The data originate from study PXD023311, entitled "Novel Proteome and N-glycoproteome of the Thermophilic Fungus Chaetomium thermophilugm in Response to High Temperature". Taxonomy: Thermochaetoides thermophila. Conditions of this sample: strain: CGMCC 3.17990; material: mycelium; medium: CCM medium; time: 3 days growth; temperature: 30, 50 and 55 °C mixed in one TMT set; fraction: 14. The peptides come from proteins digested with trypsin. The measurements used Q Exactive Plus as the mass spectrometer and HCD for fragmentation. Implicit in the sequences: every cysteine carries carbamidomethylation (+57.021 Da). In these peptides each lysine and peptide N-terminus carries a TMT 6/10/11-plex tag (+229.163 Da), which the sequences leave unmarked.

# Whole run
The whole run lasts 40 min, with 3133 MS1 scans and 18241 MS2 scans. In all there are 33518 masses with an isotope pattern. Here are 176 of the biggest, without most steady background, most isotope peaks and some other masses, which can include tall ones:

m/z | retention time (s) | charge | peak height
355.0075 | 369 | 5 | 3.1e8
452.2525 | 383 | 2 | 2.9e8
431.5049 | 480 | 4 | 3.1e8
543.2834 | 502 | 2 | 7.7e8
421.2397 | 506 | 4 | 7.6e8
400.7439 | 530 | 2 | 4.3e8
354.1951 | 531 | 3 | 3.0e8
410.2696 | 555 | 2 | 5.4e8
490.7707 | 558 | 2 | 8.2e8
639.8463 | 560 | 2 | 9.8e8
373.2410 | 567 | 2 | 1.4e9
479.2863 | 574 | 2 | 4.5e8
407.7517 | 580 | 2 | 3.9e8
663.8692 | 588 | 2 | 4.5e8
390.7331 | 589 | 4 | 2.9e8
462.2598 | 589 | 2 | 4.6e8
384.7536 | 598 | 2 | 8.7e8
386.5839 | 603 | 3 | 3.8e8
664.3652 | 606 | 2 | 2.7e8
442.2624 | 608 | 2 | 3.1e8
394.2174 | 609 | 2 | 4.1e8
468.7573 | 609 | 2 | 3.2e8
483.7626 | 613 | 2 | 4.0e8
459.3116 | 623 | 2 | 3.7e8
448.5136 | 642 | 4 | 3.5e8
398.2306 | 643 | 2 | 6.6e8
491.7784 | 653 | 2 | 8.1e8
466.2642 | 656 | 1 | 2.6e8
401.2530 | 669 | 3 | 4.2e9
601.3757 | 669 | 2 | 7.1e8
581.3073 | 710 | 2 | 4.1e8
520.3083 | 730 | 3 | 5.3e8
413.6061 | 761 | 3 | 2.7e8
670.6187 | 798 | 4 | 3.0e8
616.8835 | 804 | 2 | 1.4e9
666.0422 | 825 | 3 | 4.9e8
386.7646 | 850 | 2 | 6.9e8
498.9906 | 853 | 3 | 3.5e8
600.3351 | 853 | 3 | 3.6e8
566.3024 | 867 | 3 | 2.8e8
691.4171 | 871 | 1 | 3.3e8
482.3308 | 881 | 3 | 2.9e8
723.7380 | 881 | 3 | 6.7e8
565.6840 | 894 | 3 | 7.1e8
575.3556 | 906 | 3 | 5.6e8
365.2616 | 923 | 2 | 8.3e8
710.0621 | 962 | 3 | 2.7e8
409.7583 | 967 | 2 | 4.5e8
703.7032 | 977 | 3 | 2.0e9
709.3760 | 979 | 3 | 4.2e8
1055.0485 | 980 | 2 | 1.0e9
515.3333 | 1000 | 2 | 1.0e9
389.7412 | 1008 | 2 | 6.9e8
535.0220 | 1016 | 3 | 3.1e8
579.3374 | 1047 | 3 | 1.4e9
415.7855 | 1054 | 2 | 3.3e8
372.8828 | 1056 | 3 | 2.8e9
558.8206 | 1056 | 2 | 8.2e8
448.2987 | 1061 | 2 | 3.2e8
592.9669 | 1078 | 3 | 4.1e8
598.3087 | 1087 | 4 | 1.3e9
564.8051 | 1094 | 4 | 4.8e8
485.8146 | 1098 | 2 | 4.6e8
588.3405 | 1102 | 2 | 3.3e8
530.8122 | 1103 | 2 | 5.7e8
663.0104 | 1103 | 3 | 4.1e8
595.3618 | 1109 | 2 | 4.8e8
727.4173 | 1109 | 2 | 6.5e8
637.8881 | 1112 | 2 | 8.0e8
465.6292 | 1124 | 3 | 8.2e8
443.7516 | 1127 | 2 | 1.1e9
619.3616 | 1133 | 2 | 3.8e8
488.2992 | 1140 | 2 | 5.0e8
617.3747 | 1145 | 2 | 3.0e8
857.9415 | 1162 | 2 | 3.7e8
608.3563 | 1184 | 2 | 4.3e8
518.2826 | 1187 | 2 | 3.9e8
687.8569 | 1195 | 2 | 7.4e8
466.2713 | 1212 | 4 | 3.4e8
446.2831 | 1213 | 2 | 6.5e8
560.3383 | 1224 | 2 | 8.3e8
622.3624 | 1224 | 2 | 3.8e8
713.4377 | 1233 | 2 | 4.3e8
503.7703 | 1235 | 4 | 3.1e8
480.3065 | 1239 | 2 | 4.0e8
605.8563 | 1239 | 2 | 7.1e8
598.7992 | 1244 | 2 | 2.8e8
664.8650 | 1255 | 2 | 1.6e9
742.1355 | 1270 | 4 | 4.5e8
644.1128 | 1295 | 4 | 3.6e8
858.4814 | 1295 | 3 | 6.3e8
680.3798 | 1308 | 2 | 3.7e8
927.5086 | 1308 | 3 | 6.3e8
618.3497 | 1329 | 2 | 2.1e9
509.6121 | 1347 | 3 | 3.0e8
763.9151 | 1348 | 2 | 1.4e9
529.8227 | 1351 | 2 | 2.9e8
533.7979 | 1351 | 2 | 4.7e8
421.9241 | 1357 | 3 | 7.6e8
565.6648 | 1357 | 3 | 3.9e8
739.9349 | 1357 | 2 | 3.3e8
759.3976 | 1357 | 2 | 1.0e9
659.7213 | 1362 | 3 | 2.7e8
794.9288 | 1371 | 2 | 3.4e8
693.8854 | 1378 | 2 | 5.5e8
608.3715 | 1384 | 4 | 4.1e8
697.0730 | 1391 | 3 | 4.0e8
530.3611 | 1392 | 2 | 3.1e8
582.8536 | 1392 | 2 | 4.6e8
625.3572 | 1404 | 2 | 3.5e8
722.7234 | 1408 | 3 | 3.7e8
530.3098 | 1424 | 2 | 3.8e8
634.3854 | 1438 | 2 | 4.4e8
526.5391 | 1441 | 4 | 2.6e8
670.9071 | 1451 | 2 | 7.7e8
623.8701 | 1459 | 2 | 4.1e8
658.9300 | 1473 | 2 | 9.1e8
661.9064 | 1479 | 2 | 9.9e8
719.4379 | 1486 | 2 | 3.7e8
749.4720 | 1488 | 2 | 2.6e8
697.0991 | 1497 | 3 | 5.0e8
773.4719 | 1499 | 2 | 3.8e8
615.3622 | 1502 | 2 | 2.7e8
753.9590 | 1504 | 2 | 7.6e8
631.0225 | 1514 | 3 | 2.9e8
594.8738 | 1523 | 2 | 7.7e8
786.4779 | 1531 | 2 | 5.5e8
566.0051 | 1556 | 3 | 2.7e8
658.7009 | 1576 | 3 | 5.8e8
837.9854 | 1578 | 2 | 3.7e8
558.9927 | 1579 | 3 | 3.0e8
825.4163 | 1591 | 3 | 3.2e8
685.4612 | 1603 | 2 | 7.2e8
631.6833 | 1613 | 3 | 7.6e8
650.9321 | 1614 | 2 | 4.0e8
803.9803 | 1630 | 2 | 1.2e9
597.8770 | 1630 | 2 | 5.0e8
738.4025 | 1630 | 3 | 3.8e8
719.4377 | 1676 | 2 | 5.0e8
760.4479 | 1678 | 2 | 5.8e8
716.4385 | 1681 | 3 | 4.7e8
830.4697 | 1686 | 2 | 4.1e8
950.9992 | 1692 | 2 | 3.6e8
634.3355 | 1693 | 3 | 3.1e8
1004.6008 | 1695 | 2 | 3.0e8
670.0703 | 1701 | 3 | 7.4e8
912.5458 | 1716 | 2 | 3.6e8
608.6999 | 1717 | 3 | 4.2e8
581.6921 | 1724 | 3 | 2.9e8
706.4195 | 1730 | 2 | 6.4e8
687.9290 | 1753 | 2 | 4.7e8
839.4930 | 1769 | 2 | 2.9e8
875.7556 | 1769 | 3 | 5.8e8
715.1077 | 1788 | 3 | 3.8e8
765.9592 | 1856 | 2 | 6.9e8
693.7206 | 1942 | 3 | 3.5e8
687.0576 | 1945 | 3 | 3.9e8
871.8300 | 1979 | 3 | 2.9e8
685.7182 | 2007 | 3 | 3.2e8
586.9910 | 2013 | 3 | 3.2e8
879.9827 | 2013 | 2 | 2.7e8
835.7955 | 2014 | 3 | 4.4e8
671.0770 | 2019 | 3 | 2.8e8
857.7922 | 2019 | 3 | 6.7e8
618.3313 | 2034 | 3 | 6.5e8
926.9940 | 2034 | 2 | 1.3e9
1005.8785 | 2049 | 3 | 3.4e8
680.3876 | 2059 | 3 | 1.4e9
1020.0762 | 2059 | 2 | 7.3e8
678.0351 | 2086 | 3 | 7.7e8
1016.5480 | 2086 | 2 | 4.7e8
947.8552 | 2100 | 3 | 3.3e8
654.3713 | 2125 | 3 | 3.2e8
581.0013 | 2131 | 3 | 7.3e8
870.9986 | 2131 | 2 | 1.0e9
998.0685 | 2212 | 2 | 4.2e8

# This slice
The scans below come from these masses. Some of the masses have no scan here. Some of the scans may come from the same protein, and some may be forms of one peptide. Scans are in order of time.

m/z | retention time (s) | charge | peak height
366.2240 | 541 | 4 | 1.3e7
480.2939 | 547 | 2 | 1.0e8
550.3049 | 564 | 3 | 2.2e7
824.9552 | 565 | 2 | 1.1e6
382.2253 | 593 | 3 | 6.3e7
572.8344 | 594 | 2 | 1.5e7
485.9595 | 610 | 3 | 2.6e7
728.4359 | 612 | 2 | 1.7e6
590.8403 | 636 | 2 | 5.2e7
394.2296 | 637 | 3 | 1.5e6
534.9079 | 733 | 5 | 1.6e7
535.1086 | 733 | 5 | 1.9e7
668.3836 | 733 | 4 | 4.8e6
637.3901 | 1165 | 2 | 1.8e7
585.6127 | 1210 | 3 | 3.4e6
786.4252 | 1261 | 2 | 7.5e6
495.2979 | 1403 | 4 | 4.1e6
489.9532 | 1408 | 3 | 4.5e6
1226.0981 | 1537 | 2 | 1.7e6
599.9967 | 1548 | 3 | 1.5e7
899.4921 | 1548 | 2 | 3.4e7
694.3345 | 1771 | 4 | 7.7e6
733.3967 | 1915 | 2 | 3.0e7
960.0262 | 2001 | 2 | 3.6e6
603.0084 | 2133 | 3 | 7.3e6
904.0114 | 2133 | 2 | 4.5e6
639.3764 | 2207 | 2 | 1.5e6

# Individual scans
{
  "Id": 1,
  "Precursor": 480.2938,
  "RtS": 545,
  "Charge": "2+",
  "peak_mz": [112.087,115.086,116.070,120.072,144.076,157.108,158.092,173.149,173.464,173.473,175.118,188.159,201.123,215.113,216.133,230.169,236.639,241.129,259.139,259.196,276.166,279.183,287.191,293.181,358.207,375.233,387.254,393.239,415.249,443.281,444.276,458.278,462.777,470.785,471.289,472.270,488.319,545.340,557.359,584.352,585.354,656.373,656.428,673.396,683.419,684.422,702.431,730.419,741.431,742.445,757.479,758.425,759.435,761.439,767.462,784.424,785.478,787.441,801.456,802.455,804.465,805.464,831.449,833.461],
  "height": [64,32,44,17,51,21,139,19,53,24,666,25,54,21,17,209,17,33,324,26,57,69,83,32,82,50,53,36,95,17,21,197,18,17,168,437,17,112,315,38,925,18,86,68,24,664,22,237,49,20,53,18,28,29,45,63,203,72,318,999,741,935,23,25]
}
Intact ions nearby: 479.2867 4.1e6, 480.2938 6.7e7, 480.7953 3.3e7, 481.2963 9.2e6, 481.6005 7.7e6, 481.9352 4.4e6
Call: GQGIVTR, probability 99%
Fragment assignments: 175.118: y1, 276.166: y2, 375.233: y3, 488.319: y4, 545.340: y5, 673.396: y6, 287.191: b1, 415.249: b2, 472.270: b3, 585.354: b4, 684.422: b5, 157.108: y1-H2O, 158.092: y1-NH3, 259.139: y2-NH3, 358.207: y3-NH3, 656.373: y6-NH3, 767.462: b6-H2O, 259.196: a1, 387.254: a2, 444.276: a3, 557.359: a4, 656.428: a5, 471.289: precursor-H2O^2, 201.123: VT internal, 112.087: imm R-NH3, 230.169: intact tag

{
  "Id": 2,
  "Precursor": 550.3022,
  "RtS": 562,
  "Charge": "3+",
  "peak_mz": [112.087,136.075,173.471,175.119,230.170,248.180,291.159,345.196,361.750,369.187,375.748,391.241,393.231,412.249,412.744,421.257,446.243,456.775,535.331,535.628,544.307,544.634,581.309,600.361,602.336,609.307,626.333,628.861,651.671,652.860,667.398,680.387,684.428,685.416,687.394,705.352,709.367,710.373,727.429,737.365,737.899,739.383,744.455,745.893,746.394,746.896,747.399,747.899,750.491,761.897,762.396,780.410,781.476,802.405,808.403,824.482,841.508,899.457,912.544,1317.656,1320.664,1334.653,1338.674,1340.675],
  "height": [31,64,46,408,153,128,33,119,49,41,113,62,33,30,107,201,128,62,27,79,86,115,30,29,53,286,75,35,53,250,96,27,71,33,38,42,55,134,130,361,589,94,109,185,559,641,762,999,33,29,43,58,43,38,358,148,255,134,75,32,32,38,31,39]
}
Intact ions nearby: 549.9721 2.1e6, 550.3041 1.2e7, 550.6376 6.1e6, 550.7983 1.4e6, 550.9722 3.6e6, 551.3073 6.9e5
Call: DTYQAPPKDR, probability 90%
Fragment assignments: 175.119: y1, 744.455: y4, 841.508: y5, 421.257: y5^2, 912.544: y6, 456.775: y6^2, 602.336: y8^2, 652.860: y9^2, 345.196: b1, 446.243: b2, 609.307: b3, 737.365: b4, 808.403: b5, 680.387: b8^2, 737.899: b9^2, 727.429: y4-NH3, 824.482: y5-NH3, 412.249: y5-H2O^2, 412.744: y5-NH3^2, 581.309: a3, 709.367: a4, 780.410: a5, 544.307: precursor-H2O^3, 544.634: precursor-NH3^3, 667.398: PPKD internal, 112.087: imm R-NH3, 136.075: imm Y, 230.170: intact tag

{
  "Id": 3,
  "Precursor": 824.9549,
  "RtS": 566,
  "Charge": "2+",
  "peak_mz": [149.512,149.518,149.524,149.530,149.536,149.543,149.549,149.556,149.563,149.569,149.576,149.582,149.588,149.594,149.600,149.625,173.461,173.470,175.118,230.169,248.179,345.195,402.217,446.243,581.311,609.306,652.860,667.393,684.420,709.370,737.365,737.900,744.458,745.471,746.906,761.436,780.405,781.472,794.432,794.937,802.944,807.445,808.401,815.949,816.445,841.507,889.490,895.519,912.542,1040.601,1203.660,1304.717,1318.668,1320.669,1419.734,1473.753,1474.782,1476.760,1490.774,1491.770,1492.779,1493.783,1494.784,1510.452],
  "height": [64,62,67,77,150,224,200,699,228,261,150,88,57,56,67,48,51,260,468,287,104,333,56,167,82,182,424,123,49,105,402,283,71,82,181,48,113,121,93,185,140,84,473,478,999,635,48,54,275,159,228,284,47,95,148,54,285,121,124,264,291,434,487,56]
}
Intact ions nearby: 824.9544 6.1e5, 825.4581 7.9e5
The same neutral mass as scan 2, at another charge and at about the same time. Shared peaks include that scan's b4, b5, b9^2, y1, y4, y5, y6 and y9^2.
Call: DTYQAPPKDR, probability 99%
Fragment assignments: 175.118: y1, 744.458: y4, 841.507: y5, 912.542: y6, 1040.601: y7, 1203.660: y8, 1304.717: y9, 652.860: y9^2, 345.195: b1, 446.243: b2, 609.306: b3, 737.365: b4, 808.401: b5, 1474.782: b9, 737.900: b9^2, 895.519: y6-NH3, 581.311: a3, 709.370: a4, 780.405: a5, 815.949: precursor-H2O^2, 816.445: precursor-NH3^2, 667.393: PPKD internal, 230.169: intact tag

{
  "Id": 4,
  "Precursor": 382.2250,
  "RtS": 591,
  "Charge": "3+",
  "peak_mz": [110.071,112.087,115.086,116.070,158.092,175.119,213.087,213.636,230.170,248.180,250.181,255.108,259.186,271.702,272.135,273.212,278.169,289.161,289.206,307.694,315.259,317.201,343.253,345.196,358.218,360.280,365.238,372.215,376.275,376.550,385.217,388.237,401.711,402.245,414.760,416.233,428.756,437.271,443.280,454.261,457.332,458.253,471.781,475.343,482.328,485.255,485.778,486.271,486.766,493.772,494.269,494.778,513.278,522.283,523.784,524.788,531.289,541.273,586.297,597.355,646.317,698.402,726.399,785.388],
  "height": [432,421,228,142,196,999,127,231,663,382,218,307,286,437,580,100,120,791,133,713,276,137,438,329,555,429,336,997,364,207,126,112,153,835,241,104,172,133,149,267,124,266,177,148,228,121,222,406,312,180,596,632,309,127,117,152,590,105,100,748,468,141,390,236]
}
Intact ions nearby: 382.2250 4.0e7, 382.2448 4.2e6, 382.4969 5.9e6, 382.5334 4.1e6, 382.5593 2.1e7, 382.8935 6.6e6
Call: IRDEINR, probability 99%
Fragment assignments: 175.119: y1, 289.161: y2, 402.245: y3, 531.289: y4, 646.317: y5, 401.711: y6^2, 343.253: b1, 250.181: b2^2, 307.694: b3^2, 372.215: b4^2, 428.756: b5^2, 485.778: b6^2, 158.092: y1-NH3, 272.135: y2-NH3, 385.217: y3-NH3, 513.278: y4-H2O, 785.388: y6-NH3, 482.328: b2-NH3, 597.355: b3-NH3, 726.399: b4-NH3, 315.259: a1, 376.550: precursor-NH3^3, 112.087: imm R-NH3, 230.170: intact tag

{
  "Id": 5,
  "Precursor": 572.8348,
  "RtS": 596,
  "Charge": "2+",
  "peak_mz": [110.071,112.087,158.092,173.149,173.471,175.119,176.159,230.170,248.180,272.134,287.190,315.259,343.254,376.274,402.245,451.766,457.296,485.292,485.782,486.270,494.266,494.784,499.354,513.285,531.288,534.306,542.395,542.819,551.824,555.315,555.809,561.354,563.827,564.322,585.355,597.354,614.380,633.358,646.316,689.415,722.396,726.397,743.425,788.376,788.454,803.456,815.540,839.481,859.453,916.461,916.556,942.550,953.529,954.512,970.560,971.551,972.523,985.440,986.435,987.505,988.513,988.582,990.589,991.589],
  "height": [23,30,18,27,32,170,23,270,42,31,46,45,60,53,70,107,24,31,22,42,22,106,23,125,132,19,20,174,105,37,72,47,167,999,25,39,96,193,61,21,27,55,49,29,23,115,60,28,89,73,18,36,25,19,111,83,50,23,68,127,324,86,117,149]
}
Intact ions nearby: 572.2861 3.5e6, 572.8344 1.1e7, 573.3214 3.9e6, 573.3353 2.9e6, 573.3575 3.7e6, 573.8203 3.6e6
Same neutral mass as scan 4, at another charge and at about the same time. Recurring here: scan 4's b1, b6^2, y1, y3, y4 and y5.
Call: IRDEINR, probability 99%
Fragment assignments: 175.119: y1, 402.245: y3, 531.288: y4, 646.316: y5, 343.254: b1, 499.354: b2, 614.380: b3, 743.425: b4, 970.560: b6, 485.782: b6^2, 158.092: y1-NH3, 272.134: y2-NH3, 597.354: b3-NH3, 726.397: b4-NH3, 839.481: b5-NH3, 953.529: b6-NH3, 315.259: a1, 942.550: a6, 563.827: precursor-H2O^2, 564.322: precursor-NH3^2, 112.087: imm R-NH3, 230.170: intact tag

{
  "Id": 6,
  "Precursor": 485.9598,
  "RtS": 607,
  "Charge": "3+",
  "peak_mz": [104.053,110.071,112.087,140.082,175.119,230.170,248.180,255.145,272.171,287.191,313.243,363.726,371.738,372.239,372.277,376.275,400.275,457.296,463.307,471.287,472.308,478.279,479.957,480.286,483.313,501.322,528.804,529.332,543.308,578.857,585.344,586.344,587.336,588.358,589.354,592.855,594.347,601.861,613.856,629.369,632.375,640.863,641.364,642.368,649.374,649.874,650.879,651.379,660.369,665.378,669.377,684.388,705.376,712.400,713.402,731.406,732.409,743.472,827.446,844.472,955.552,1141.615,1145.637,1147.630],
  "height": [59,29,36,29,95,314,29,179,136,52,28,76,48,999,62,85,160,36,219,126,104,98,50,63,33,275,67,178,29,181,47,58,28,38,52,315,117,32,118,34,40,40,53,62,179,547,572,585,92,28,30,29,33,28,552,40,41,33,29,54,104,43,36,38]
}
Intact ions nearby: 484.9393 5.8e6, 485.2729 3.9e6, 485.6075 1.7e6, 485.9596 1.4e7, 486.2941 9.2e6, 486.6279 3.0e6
Call: GITPDNKPR, probability 99%
Fragment assignments: 175.119: y1, 272.171: y2, 743.472: y4, 372.239: y4^2, 955.552: y6, 478.279: y6^2, 528.804: y7^2, 585.344: y8^2, 287.191: b1, 400.275: b2, 501.322: b3, 713.402: b5, 827.446: b6, 592.855: b7^2, 255.145: y2-NH3, 363.726: y4-NH3^2, 483.313: b3-H2O, 632.375: b8-H2O^2, 372.277: a2, 479.957: precursor-H2O^3, 480.286: precursor-NH3^3, 472.308: NK internal, 587.336: DNK internal, 684.388: PDNK internal, 112.087: imm R-NH3, 230.170: intact tag

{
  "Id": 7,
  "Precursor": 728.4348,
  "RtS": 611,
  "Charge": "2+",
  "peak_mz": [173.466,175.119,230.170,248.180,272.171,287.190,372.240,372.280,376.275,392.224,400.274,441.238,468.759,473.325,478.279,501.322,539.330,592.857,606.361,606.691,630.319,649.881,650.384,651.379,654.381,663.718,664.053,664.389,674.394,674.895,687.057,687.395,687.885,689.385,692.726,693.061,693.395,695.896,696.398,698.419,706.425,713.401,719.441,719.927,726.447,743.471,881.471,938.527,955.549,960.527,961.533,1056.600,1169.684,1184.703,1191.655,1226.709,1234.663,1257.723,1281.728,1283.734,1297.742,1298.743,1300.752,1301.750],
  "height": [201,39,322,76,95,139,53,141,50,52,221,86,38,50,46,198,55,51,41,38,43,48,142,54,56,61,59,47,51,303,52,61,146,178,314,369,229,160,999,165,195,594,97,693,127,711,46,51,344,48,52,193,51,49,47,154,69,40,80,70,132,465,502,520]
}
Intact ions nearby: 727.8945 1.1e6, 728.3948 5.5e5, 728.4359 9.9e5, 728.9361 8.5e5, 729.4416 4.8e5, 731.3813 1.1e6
The same neutral mass as scan 6, at another charge and at about the same time. Recurring here: that scan's b5, b7^2, y1, y2, y4, y4^2, y6 and y6^2.
Call: GITPDNKPR, probability 99%
Fragment assignments: 175.119: y1, 272.171: y2, 743.471: y4, 372.240: y4^2, 955.549: y6, 478.279: y6^2, 1056.600: y7, 1169.684: y8, 287.190: b1, 400.274: b2, 501.322: b3, 713.401: b5, 1184.703: b7, 592.857: b7^2, 726.447: y4-NH3, 938.527: y6-NH3, 372.280: a2, 473.325: a3, 719.927: precursor-NH3^2, 230.170: intact tag

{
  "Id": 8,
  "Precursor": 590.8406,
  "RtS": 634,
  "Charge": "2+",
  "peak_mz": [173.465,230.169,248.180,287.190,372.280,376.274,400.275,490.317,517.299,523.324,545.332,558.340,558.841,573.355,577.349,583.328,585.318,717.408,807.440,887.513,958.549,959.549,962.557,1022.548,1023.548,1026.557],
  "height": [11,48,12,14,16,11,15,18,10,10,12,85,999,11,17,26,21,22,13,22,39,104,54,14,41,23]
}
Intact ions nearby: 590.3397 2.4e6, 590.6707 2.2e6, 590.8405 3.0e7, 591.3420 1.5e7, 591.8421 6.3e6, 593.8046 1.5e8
Call: GLGM[+15.9949]SNK, probability 90%
Fragment assignments: 376.274: y1, 490.317: y2, 577.349: y3, 287.190: b1, 400.275: b2, 717.408: y5-CH4SO, 372.280: a2, 558.841: precursor-CH4SO^2, 230.169: intact tag

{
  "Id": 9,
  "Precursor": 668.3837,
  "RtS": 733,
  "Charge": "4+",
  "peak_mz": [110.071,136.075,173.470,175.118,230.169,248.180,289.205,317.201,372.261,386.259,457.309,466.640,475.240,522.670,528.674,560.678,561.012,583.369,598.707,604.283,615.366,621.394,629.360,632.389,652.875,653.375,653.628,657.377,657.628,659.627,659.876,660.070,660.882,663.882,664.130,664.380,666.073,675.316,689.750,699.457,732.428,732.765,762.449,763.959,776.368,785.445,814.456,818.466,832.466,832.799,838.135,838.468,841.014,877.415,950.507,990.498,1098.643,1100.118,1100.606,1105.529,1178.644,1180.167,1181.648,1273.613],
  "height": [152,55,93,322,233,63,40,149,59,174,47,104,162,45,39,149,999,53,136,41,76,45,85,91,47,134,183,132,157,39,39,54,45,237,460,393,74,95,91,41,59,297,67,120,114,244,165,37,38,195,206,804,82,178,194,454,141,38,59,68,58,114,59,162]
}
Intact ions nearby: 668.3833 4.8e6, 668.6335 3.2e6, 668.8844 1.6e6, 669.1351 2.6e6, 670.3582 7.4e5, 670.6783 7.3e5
Call: SPKPATKPADITTAEYHR, probability 99%
Fragment assignments: 175.118: y1, 475.240: y3, 604.283: y4, 675.316: y5, 776.368: y6, 877.415: y7, 990.498: y8, 1105.529: y9, 1273.613: y11, 950.507: y15^2, 785.445: y17^3, 317.201: b1, 386.259: b3^2, 699.457: b7^2, 466.640: b7^3, 522.670: b9^3, 841.014: b10^2, 561.012: b10^3, 598.707: b11^3, 632.389: b12^3, 666.073: b13^3, 689.750: b14^3, 1098.643: b15^2, 732.765: b15^3, 1180.167: b16^2, 832.799: b17^3, 289.205: a1, 663.882: precursor-H2O^4, 664.130: precursor-NH3^4, 110.071: imm H, 136.075: imm Y, 230.169: intact tag, 664.380: precursor-NH3^4 13C

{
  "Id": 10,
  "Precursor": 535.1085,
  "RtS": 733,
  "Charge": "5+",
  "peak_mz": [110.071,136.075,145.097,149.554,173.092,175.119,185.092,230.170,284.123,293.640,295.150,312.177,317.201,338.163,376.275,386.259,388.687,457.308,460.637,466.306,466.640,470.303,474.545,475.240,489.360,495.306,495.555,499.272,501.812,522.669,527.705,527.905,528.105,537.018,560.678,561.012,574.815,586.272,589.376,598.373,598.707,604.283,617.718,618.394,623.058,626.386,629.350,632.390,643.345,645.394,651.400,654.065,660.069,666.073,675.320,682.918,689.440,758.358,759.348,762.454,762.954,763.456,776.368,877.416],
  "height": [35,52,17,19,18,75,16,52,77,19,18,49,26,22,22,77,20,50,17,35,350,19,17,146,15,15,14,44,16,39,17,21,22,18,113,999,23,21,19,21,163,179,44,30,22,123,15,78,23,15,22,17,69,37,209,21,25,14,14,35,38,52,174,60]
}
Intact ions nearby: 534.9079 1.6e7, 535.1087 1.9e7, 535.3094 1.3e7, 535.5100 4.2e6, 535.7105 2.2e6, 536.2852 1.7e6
Call: SPKPATKPADITTAEYHR with an M+1 precursor, probability 99%
Fragment assignments: 175.119: y1, 312.177: y2, 475.240: y3, 604.283: y4, 675.320: y5, 338.163: y5^2, 776.368: y6, 388.687: y6^2, 877.416: y7, 317.201: b1, 386.259: b3^2, 470.303: b5^2, 466.640: b7^3, 522.669: b9^3, 561.012: b10^3, 598.707: b11^3, 632.390: b12^3, 666.073: b13^3, 295.150: y2-NH3, 586.272: y4-H2O, 293.640: y4-H2O^2, 758.358: y6-H2O, 759.348: y6-NH3, 145.097: AT-CO internal, 173.092: AT internal, 284.123: PAD internal, 110.071: imm H, 136.075: imm Y, 230.170: intact tag

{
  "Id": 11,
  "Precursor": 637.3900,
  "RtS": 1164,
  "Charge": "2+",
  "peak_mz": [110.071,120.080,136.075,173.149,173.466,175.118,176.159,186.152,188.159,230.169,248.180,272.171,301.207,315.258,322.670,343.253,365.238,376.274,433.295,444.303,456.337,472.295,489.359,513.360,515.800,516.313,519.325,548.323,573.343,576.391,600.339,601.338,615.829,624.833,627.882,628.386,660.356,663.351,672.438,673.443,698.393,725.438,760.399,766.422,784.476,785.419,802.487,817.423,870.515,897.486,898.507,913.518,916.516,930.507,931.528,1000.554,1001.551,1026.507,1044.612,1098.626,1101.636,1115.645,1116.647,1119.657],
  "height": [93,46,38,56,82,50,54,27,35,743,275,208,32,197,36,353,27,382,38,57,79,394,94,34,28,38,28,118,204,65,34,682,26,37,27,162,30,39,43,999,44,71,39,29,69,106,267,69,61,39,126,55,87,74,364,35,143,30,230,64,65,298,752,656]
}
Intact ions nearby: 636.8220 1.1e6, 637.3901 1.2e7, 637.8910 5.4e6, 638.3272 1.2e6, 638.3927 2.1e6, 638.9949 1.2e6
Call: LEEPSLK, probability 99%
Fragment assignments: 376.274: y1, 489.359: y2, 576.391: y3, 673.443: y4, 802.487: y5, 931.528: y6, 343.253: b1, 472.295: b2, 601.338: b3, 698.393: b4, 785.419: b5, 898.507: b6, 784.476: y5-H2O, 913.518: y6-H2O, 315.258: a1, 444.303: a2, 573.343: a3, 870.515: a6, 628.386: precursor-H2O^2, 230.169: intact tag

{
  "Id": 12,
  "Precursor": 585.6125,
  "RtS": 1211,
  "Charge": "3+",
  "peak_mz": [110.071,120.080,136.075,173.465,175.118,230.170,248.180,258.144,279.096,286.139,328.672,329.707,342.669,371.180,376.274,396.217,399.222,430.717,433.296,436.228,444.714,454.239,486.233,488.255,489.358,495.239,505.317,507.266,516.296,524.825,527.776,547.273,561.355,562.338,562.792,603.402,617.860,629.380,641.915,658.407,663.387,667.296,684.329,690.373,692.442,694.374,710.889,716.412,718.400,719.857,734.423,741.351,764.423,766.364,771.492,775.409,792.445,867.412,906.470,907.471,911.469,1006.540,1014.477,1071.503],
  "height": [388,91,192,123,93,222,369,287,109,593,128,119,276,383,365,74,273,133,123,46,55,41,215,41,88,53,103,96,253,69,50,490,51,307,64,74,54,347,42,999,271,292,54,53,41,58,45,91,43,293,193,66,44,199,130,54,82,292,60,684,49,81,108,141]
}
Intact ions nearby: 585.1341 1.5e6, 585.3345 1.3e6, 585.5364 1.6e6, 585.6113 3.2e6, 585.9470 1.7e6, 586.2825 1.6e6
Call: MADHGFTVCAFNR, probability 99%
Fragment assignments: 175.118: y1, 436.228: y3, 507.266: y4, 667.296: y5, 766.364: y6, 867.412: y7, 1014.477: y8, 1071.503: y9, 547.273: b3, 684.329: b4, 342.669: b4^2, 741.351: b5, 371.180: b5^2, 444.714: b6^2, 495.239: b7^2, 486.233: b7-H2O^2, 110.071: imm H, 120.080: imm F, 230.170: intact tag

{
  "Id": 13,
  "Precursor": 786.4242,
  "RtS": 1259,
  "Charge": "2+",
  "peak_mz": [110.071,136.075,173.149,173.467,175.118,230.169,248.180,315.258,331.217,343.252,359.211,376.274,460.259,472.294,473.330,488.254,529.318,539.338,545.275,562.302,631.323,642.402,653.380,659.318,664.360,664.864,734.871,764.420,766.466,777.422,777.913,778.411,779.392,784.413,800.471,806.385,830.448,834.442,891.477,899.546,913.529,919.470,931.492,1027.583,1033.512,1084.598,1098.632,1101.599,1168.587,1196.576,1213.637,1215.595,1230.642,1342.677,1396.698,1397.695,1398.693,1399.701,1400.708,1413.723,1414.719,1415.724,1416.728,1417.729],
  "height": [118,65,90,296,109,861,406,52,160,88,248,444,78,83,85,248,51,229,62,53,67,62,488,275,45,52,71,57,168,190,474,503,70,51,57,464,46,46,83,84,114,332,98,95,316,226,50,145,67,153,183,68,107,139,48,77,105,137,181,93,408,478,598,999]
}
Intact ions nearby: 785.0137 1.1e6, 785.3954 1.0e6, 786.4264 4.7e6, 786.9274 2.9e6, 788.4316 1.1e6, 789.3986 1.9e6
Call: EEGNFINYK, probability 99%
Fragment assignments: 376.274: y1, 539.338: y2, 653.380: y3, 766.466: y4, 913.529: y5, 1027.583: y6, 1084.598: y7, 1213.637: y8, 359.211: b1, 488.254: b2, 545.275: b3, 659.318: b4, 806.385: b5, 919.470: b6, 1033.512: b7, 1196.576: b8, 331.217: a1, 460.259: a2, 631.323: a4, 891.477: a6, 1168.587: a8, 777.422: precursor-H2O^2, 777.913: precursor-NH3^2, 136.075: imm Y, 230.169: intact tag, 778.411: precursor-NH3^2 13C

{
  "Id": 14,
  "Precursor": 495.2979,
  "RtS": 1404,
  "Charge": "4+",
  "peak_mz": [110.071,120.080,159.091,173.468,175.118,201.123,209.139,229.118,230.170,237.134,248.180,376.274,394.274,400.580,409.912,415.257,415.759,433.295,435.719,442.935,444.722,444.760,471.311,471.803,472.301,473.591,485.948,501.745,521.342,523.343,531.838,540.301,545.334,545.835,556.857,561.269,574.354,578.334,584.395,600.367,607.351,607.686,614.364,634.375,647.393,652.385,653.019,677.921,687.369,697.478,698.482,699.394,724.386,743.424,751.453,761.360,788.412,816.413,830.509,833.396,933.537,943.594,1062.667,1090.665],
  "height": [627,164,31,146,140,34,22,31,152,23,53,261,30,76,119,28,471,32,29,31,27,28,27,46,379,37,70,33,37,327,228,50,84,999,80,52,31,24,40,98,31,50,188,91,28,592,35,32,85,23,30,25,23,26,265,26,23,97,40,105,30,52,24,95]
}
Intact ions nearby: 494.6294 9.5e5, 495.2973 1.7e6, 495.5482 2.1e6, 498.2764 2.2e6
Call: KAGDLFHVEFK, probability 99%
Fragment assignments: 376.274: y1, 523.343: y2, 652.385: y3, 751.453: y4, 444.760: y5^2, 830.509: b4, 415.759: b4^2, 943.594: b5, 472.301: b5^2, 1090.665: b6, 545.835: b6^2, 614.364: b7^2, 409.912: b7^3, 442.935: b8^3, 485.948: b9^3, 634.375: y3-H2O, 687.369: y10-H2O^2, 697.478: b3-H2O, 1062.667: a6, 201.123: DL-CO internal, 209.139: HV-CO internal, 229.118: DL internal, 237.134: HV internal, 110.071: imm H, 120.080: imm F, 230.170: intact tag

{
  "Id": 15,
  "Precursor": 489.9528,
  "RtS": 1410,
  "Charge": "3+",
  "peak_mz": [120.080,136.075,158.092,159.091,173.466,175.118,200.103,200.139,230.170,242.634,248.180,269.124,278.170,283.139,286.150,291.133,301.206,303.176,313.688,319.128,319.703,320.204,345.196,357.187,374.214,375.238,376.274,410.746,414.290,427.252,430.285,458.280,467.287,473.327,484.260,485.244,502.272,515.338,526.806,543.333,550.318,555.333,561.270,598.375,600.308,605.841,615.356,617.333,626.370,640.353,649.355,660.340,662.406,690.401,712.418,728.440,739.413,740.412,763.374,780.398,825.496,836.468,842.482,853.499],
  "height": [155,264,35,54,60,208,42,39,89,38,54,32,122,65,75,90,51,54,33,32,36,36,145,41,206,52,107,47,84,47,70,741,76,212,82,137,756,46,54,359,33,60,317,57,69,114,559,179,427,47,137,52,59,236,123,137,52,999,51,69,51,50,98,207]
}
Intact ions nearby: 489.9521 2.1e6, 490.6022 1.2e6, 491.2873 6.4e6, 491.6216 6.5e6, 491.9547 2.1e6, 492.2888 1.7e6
Call: DLPANLLQAQR, probability 99%
Fragment assignments: 175.118: y1, 303.176: y2, 374.214: y3, 502.272: y4, 615.356: y5, 728.440: y6, 842.482: y7, 345.196: b1, 458.280: b2, 555.333: b3, 626.370: b4, 740.412: b5, 853.499: b6, 158.092: y1-NH3, 286.150: y2-NH3, 357.187: y3-NH3, 484.260: y4-H2O, 485.244: y4-NH3, 836.468: b6-NH3, 430.285: a2, 598.375: a4, 712.418: a5, 825.496: a6, 200.103: QA internal, 283.139: PAN internal, 230.170: intact tag

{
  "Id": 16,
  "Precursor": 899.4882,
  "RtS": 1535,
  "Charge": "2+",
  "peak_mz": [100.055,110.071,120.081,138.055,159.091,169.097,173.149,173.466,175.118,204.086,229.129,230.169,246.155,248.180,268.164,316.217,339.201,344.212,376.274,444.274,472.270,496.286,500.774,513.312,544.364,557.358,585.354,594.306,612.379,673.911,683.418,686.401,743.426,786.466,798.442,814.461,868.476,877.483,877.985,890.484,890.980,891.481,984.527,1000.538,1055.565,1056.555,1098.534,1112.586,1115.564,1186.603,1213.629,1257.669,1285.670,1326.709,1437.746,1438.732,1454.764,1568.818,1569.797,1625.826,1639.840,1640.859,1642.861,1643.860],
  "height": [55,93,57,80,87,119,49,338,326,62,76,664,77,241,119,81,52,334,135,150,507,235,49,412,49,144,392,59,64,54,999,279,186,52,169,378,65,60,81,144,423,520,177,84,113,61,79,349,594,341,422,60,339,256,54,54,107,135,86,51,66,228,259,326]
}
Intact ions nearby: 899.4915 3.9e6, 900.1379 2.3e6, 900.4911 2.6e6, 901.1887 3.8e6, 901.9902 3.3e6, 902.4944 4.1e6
Call: NQLTGAWDAVPAVAR, probability 99%
Fragment assignments: 175.118: y1, 246.155: y2, 513.312: y5, 612.379: y6, 683.418: y7, 798.442: y8, 984.527: y9, 1055.565: y10, 1112.586: y11, 1213.629: y12, 1326.709: y13, 1454.764: y14, 344.212: b1, 472.270: b2, 585.354: b3, 686.401: b4, 743.426: b5, 814.461: b6, 1000.538: b7, 1115.564: b8, 1186.603: b9, 1285.670: b10, 229.129: y2-NH3, 496.286: y5-NH3, 1437.746: y14-NH3, 1098.534: b8-NH3, 316.217: a1, 444.274: a2, 557.358: a3, 786.466: a6, 1257.669: a10, 890.484: precursor-H2O^2, 890.980: precursor-NH3^2, 169.097: PA internal, 268.164: AVP internal, 339.201: AVPA internal, 159.091: imm W, 230.169: intact tag, 891.481: precursor-NH3^2 13C

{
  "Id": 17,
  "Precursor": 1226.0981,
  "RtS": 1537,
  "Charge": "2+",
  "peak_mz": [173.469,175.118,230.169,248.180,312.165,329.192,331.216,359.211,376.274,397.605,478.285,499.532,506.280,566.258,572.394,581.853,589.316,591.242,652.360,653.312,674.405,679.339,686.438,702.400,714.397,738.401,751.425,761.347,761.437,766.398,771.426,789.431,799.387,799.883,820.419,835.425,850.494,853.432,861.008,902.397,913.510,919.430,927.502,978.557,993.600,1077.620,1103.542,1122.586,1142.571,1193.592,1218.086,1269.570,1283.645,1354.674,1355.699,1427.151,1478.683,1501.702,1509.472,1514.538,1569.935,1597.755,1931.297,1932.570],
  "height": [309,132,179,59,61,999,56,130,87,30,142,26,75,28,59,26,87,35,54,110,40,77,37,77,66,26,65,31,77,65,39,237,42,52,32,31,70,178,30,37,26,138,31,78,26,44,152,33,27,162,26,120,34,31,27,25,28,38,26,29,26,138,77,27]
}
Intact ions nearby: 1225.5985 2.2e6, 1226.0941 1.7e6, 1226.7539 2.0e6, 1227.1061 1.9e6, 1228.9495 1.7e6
Call: EFM[+15.9949]LSPPQGDALPAGSYDPGR with an M+1 precursor, probability 90%
Fragment assignments: 175.118: y1, 329.192: y3, 919.430: y9, 1103.542: y11, 1597.755: y16, 799.387: y16^2, 359.211: b1, 506.280: b2, 653.312: b3, 766.398: b4, 853.432: b5, 312.165: y3-NH3, 902.397: y9-NH3, 589.316: b3-CH4SO, 702.400: b4-CH4SO, 789.431: b5-CH4SO, 835.425: b5-H2O, 1283.645: b10-CH4SO, 1354.674: b11-CH4SO, 331.216: a1, 478.285: a2, 738.401: a4, 1193.592: precursor-CH4SO^2, 566.258: PPQGDA internal, 591.242: PAGSYD internal, 230.169: intact tag, 799.883: y16^2 13C

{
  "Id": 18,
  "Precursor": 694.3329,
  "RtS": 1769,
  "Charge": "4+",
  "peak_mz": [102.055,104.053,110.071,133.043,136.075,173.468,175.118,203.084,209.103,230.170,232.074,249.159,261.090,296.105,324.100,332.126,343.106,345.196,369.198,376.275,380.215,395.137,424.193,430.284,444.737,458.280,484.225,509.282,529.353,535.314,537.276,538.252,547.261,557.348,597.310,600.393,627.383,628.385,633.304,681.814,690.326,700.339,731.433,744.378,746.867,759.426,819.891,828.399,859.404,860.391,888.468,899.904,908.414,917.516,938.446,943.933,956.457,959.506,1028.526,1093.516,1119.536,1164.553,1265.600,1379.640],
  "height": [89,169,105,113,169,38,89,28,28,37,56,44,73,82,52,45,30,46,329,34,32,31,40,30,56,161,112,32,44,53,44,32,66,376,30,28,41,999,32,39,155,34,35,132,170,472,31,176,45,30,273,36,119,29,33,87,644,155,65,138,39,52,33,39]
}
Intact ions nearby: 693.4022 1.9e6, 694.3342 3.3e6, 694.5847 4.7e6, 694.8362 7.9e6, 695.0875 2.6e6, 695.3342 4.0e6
Call: DLVAMEACYINTAHPDFLN[+0.9840]GHR, probability 99%
Fragment assignments: 175.118: y1, 369.198: y3, 484.225: y4, 597.310: y5, 744.378: y6, 859.404: y7, 956.457: y8, 1093.516: y9, 547.261: y9^2, 1164.553: y10, 1265.600: y11, 633.304: y11^2, 1379.640: y12, 690.326: y12^2, 746.867: y13^2, 828.399: y14^2, 908.414: y15^2, 943.933: y16^2, 345.196: b1, 458.280: b2, 557.348: b3, 628.385: b4, 759.426: b5, 888.468: b6, 959.506: b7, 1119.536: b8, 938.446: y8-H2O, 538.252: y9-H2O^2, 681.814: y12-NH3^2, 819.891: y14-NH3^2, 899.904: y15-NH3^2, 430.284: a2, 529.353: a3, 600.393: a4, 731.433: a5, 203.084: AM internal, 209.103: AH internal, 232.074: AC internal, 261.090: ME internal, 296.105: CY-CO internal, 324.100: CY internal, 332.126: AME internal, 395.137: ACY internal, 424.193: NTAH internal, 102.055: imm E, 104.053: imm M, 110.071: imm H, 133.043: imm C(cam), 136.075: imm Y, 230.170: intact tag

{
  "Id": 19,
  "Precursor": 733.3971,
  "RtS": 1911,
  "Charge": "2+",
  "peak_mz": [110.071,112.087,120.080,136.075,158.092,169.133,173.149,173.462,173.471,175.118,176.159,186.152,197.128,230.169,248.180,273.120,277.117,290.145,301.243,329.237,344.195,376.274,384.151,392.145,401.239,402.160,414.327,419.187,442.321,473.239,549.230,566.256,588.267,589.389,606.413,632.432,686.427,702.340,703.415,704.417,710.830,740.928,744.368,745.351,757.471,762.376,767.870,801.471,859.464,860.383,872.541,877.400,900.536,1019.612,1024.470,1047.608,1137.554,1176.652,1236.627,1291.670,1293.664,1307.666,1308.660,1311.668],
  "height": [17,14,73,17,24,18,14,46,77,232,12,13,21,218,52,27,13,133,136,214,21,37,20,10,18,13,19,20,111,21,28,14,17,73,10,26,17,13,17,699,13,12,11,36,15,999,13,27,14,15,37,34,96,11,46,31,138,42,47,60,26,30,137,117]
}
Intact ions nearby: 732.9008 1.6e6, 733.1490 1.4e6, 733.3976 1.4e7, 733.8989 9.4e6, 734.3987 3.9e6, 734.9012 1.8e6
Call: VLFDPVFEDR, probability 99%
Fragment assignments: 175.118: y1, 290.145: y2, 419.187: y3, 566.256: y4, 762.376: y6, 877.400: y7, 1024.470: y8, 1137.554: y9, 329.237: b1, 442.321: b2, 589.389: b3, 704.417: b4, 801.471: b5, 900.536: b6, 1047.608: b7, 1176.652: b8, 1291.670: b9, 158.092: y1-NH3, 273.120: y2-NH3, 402.160: y3-NH3, 549.230: y4-NH3, 744.368: y6-H2O, 745.351: y6-NH3, 860.383: y7-NH3, 301.243: a1, 414.327: a2, 872.541: a6, 1019.612: a7, 169.133: PV-CO internal, 197.128: PV internal, 277.117: FE internal, 344.195: PVF internal, 392.145: FED internal, 473.239: LFDP internal, 588.267: PVFED internal, 112.087: imm R-NH3, 120.080: imm F, 230.169: intact tag

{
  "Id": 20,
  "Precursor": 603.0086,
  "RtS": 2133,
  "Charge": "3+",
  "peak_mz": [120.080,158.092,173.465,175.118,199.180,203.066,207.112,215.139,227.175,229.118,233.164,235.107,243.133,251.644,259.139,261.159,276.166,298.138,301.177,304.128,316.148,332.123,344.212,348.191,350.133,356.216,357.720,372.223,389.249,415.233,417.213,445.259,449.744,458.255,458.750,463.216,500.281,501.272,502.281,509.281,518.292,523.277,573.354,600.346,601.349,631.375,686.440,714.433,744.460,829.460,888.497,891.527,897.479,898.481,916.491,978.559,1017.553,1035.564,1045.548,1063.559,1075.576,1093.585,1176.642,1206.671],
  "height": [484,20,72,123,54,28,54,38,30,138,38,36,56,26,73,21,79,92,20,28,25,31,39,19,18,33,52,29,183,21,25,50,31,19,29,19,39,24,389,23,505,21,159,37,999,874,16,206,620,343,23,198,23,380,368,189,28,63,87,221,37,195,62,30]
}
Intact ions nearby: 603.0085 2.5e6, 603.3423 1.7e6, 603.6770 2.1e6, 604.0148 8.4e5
Call: NTGVLDSFLIEITR, probability 99%
Fragment assignments: 175.118: y1, 276.166: y2, 389.249: y3, 518.292: y4, 631.375: y5, 744.460: y6, 891.527: y7, 978.559: y8, 1093.585: y9, 1206.671: y10, 344.212: b1, 445.259: b2, 502.281: b3, 601.349: b4, 714.433: b5, 829.460: b6, 916.491: b7, 1063.559: b8, 1176.642: b9, 158.092: y1-NH3, 259.139: y2-NH3, 372.223: y3-NH3, 500.281: y4-H2O, 1075.576: y9-H2O, 898.481: b7-H2O, 1045.548: b8-H2O, 573.354: a4, 686.440: a5, 888.497: a7, 1035.564: a8, 199.180: LI-CO internal, 203.066: DS internal, 207.112: SF-CO internal, 215.139: IT internal, 227.175: LI internal, 229.118: LD internal, 233.164: FL-CO internal, 235.107: SF internal, 243.133: IE internal, 261.159: FL internal, 298.138: LDS-H2O internal, 316.148: LDS internal, 332.123: DSF-H2O internal, 348.191: SFL internal, 350.133: DSF internal, 356.216: LIE internal, 463.216: LDSF internal, 120.080: imm F

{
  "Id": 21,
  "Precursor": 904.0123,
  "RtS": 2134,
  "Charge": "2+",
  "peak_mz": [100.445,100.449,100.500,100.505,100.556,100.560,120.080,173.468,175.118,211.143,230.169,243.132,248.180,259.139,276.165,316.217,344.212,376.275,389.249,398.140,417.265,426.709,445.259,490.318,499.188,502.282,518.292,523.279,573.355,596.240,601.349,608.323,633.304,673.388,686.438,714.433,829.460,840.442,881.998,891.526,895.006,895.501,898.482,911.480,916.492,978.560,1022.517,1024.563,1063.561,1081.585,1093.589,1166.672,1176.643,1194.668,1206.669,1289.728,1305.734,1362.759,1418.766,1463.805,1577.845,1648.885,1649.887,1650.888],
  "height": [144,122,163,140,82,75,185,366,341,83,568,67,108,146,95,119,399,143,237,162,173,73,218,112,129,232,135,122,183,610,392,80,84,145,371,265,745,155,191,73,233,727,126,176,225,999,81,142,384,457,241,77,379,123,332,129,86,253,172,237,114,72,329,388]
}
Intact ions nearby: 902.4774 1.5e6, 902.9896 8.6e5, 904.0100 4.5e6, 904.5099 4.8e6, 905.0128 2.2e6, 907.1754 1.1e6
The same neutral mass as scan 20, at another charge and at about the same time. The peaks in common include scan 20's y1, y2, y3, y4, y7, y8, y9 and y10.
Call: NTGVLDSFLIEITR, probability 99%
Fragment assignments: 175.118: y1, 276.165: y2, 389.249: y3, 518.292: y4, 891.526: y7, 978.560: y8, 1093.589: y9, 1206.669: y10, 1305.734: y11, 1362.759: y12, 1463.805: y13, 344.212: b1, 445.259: b2, 502.282: b3, 601.349: b4, 714.433: b5, 829.460: b6, 916.492: b7, 1063.561: b8, 1176.643: b9, 1289.728: b10, 1418.766: b11, 259.139: y2-NH3, 898.482: b7-H2O, 316.217: a1, 417.265: a2, 573.355: a4, 686.438: a5, 895.006: precursor-H2O^2, 895.501: precursor-NH3^2, 243.132: IE internal, 120.080: imm F, 230.169: intact tag

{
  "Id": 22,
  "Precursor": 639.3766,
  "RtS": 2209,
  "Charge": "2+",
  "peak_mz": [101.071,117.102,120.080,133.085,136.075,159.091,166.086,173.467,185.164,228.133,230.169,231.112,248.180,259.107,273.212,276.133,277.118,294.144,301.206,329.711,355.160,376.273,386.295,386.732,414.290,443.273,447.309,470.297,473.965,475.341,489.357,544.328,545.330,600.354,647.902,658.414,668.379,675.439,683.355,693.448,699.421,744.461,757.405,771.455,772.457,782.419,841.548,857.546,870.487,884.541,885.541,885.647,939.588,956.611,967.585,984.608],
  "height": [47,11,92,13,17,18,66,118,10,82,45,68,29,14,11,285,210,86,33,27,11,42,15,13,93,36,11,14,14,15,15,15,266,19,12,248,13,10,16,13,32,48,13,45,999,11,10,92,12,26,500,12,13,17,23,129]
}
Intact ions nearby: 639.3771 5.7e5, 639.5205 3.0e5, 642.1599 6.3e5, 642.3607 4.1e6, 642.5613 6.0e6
Call: AIMLNLVQF, probability 99%
Fragment assignments: 166.086: y1, 294.144: y2, 301.206: b1, 414.290: b2, 545.330: b3, 658.414: b4, 772.457: b5, 885.541: b6, 984.608: b7, 276.133: y2-H2O, 277.118: y2-NH3, 967.585: b7-NH3, 273.212: a1, 386.295: a2, 744.461: a5, 857.546: a6, 956.611: a7, 228.133: LN internal, 101.071: imm Q, 120.080: imm F, 230.169: intact tag

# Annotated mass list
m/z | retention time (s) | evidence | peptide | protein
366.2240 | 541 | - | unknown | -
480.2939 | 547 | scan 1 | GQGIVTR | Vacuolar protein sorting-associated protein 1 (G0SFF0)
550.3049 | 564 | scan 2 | DTYQAPPKDR | Aconitate hydratase, mitochondrial (G0SB45)
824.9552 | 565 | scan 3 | DTYQAPPKDR | Aconitate hydratase, mitochondrial (G0SB45)
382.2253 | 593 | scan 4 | IRDEINR | Vacuolar protein sorting-associated protein 1 (G0SFF0)
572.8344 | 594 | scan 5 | IRDEINR | Vacuolar protein sorting-associated protein 1 (G0SFF0)
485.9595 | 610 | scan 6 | GITPDNKPR | ferroxidase (G0S1Z8)
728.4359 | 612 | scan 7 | GITPDNKPR | ferroxidase (G0S1Z8)
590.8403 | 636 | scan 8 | GLGM[+15.9949]SNK | 6-phosphogluconate dehydrogenase, decarboxylating (G0SEZ8)
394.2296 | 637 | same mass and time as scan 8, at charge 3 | GLGM[+15.9949]SNK | 6-phosphogluconate dehydrogenase, decarboxylating (G0SEZ8)
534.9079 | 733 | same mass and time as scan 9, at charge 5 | SPKPATKPADITTAEYHR | ferroxidase (G0S1Z8)
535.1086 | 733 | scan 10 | SPKPATKPADITTAEYHR with an M+1 precursor | ferroxidase (G0S1Z8)
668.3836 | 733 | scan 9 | SPKPATKPADITTAEYHR | ferroxidase (G0S1Z8)
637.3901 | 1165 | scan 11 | LEEPSLK | Vacuolar protein sorting-associated protein 1 (G0SFF0)
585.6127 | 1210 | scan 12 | MADHGFTVCAFNR | 6-phosphogluconate dehydrogenase, decarboxylating (G0SEZ8)
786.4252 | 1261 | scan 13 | EEGNFINYK | Aconitate hydratase, mitochondrial (G0SB45)
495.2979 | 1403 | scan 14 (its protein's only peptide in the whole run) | KAGDLFHVEFK | ABM domain-containing protein (G0SEV5) (rests on one peptide)
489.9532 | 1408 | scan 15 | DLPANLLQAQR | 6-phosphogluconate dehydrogenase, decarboxylating (G0SEZ8)
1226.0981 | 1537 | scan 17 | EFM[+15.9949]LSPPQGDALPAGSYDPGR with an M+1 precursor | Aconitate hydratase, mitochondrial (G0SB45)
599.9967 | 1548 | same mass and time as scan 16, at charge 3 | NQLTGAWDAVPAVAR | Aconitate hydratase, mitochondrial (G0SB45)
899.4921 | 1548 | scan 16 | NQLTGAWDAVPAVAR | Aconitate hydratase, mitochondrial (G0SB45)
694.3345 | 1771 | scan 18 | DLVAMEACYINTAHPDFLN[+0.9840]GHR | Vacuolar protein sorting-associated protein 1 (G0SFF0)
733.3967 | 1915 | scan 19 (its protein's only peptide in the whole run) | VLFDPVFEDR | Metallo-beta-lactamase domain-containing protein (G0S6Q4) (rests on one peptide)
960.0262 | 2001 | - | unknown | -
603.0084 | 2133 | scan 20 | NTGVLDSFLIEITR | 6-phosphogluconate dehydrogenase, decarboxylating (G0SEZ8)
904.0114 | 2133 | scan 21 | NTGVLDSFLIEITR | 6-phosphogluconate dehydrogenase, decarboxylating (G0SEZ8)
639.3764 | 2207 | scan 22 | AIMLNLVQF | Vacuolar protein sorting-associated protein 1 (G0SFF0)

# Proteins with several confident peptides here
- Scans 1, 4, 5, 11, 18 and 22: 5 peptides of Vacuolar protein sorting-associated protein 1 (CTHT_0061810, G0SFF0, Chaetomium thermophilum). These scans cover residues 72-78, 131-137, 451-457, 510-531 and 636-644 of its 698 residues.
- Scans 2, 3, 13, 16 and 17: 4 peptides of Aconitate hydratase, mitochondrial (CTHT_0048840, G0SB45, Chaetomium thermophilum). These scans cover residues 44-52, 505-535 and 618-632 of its 764 residues.
- Scans 6, 7, 9 and 10: 2 peptides of ferroxidase (CTHT_0015430, G0S1Z8, Chaetomium thermophilum). These scans cover residues 63-71 and 79-96 of its 210 residues.
- Scans 8, 12, 15, 20 and 21: 4 peptides of 6-phosphogluconate dehydrogenase, decarboxylating (CTHT_0060270, G0SEZ8, Chaetomium thermophilum). These scans cover residues 60-72, 245-251, 261-274 and 475-485 of its 528 residues.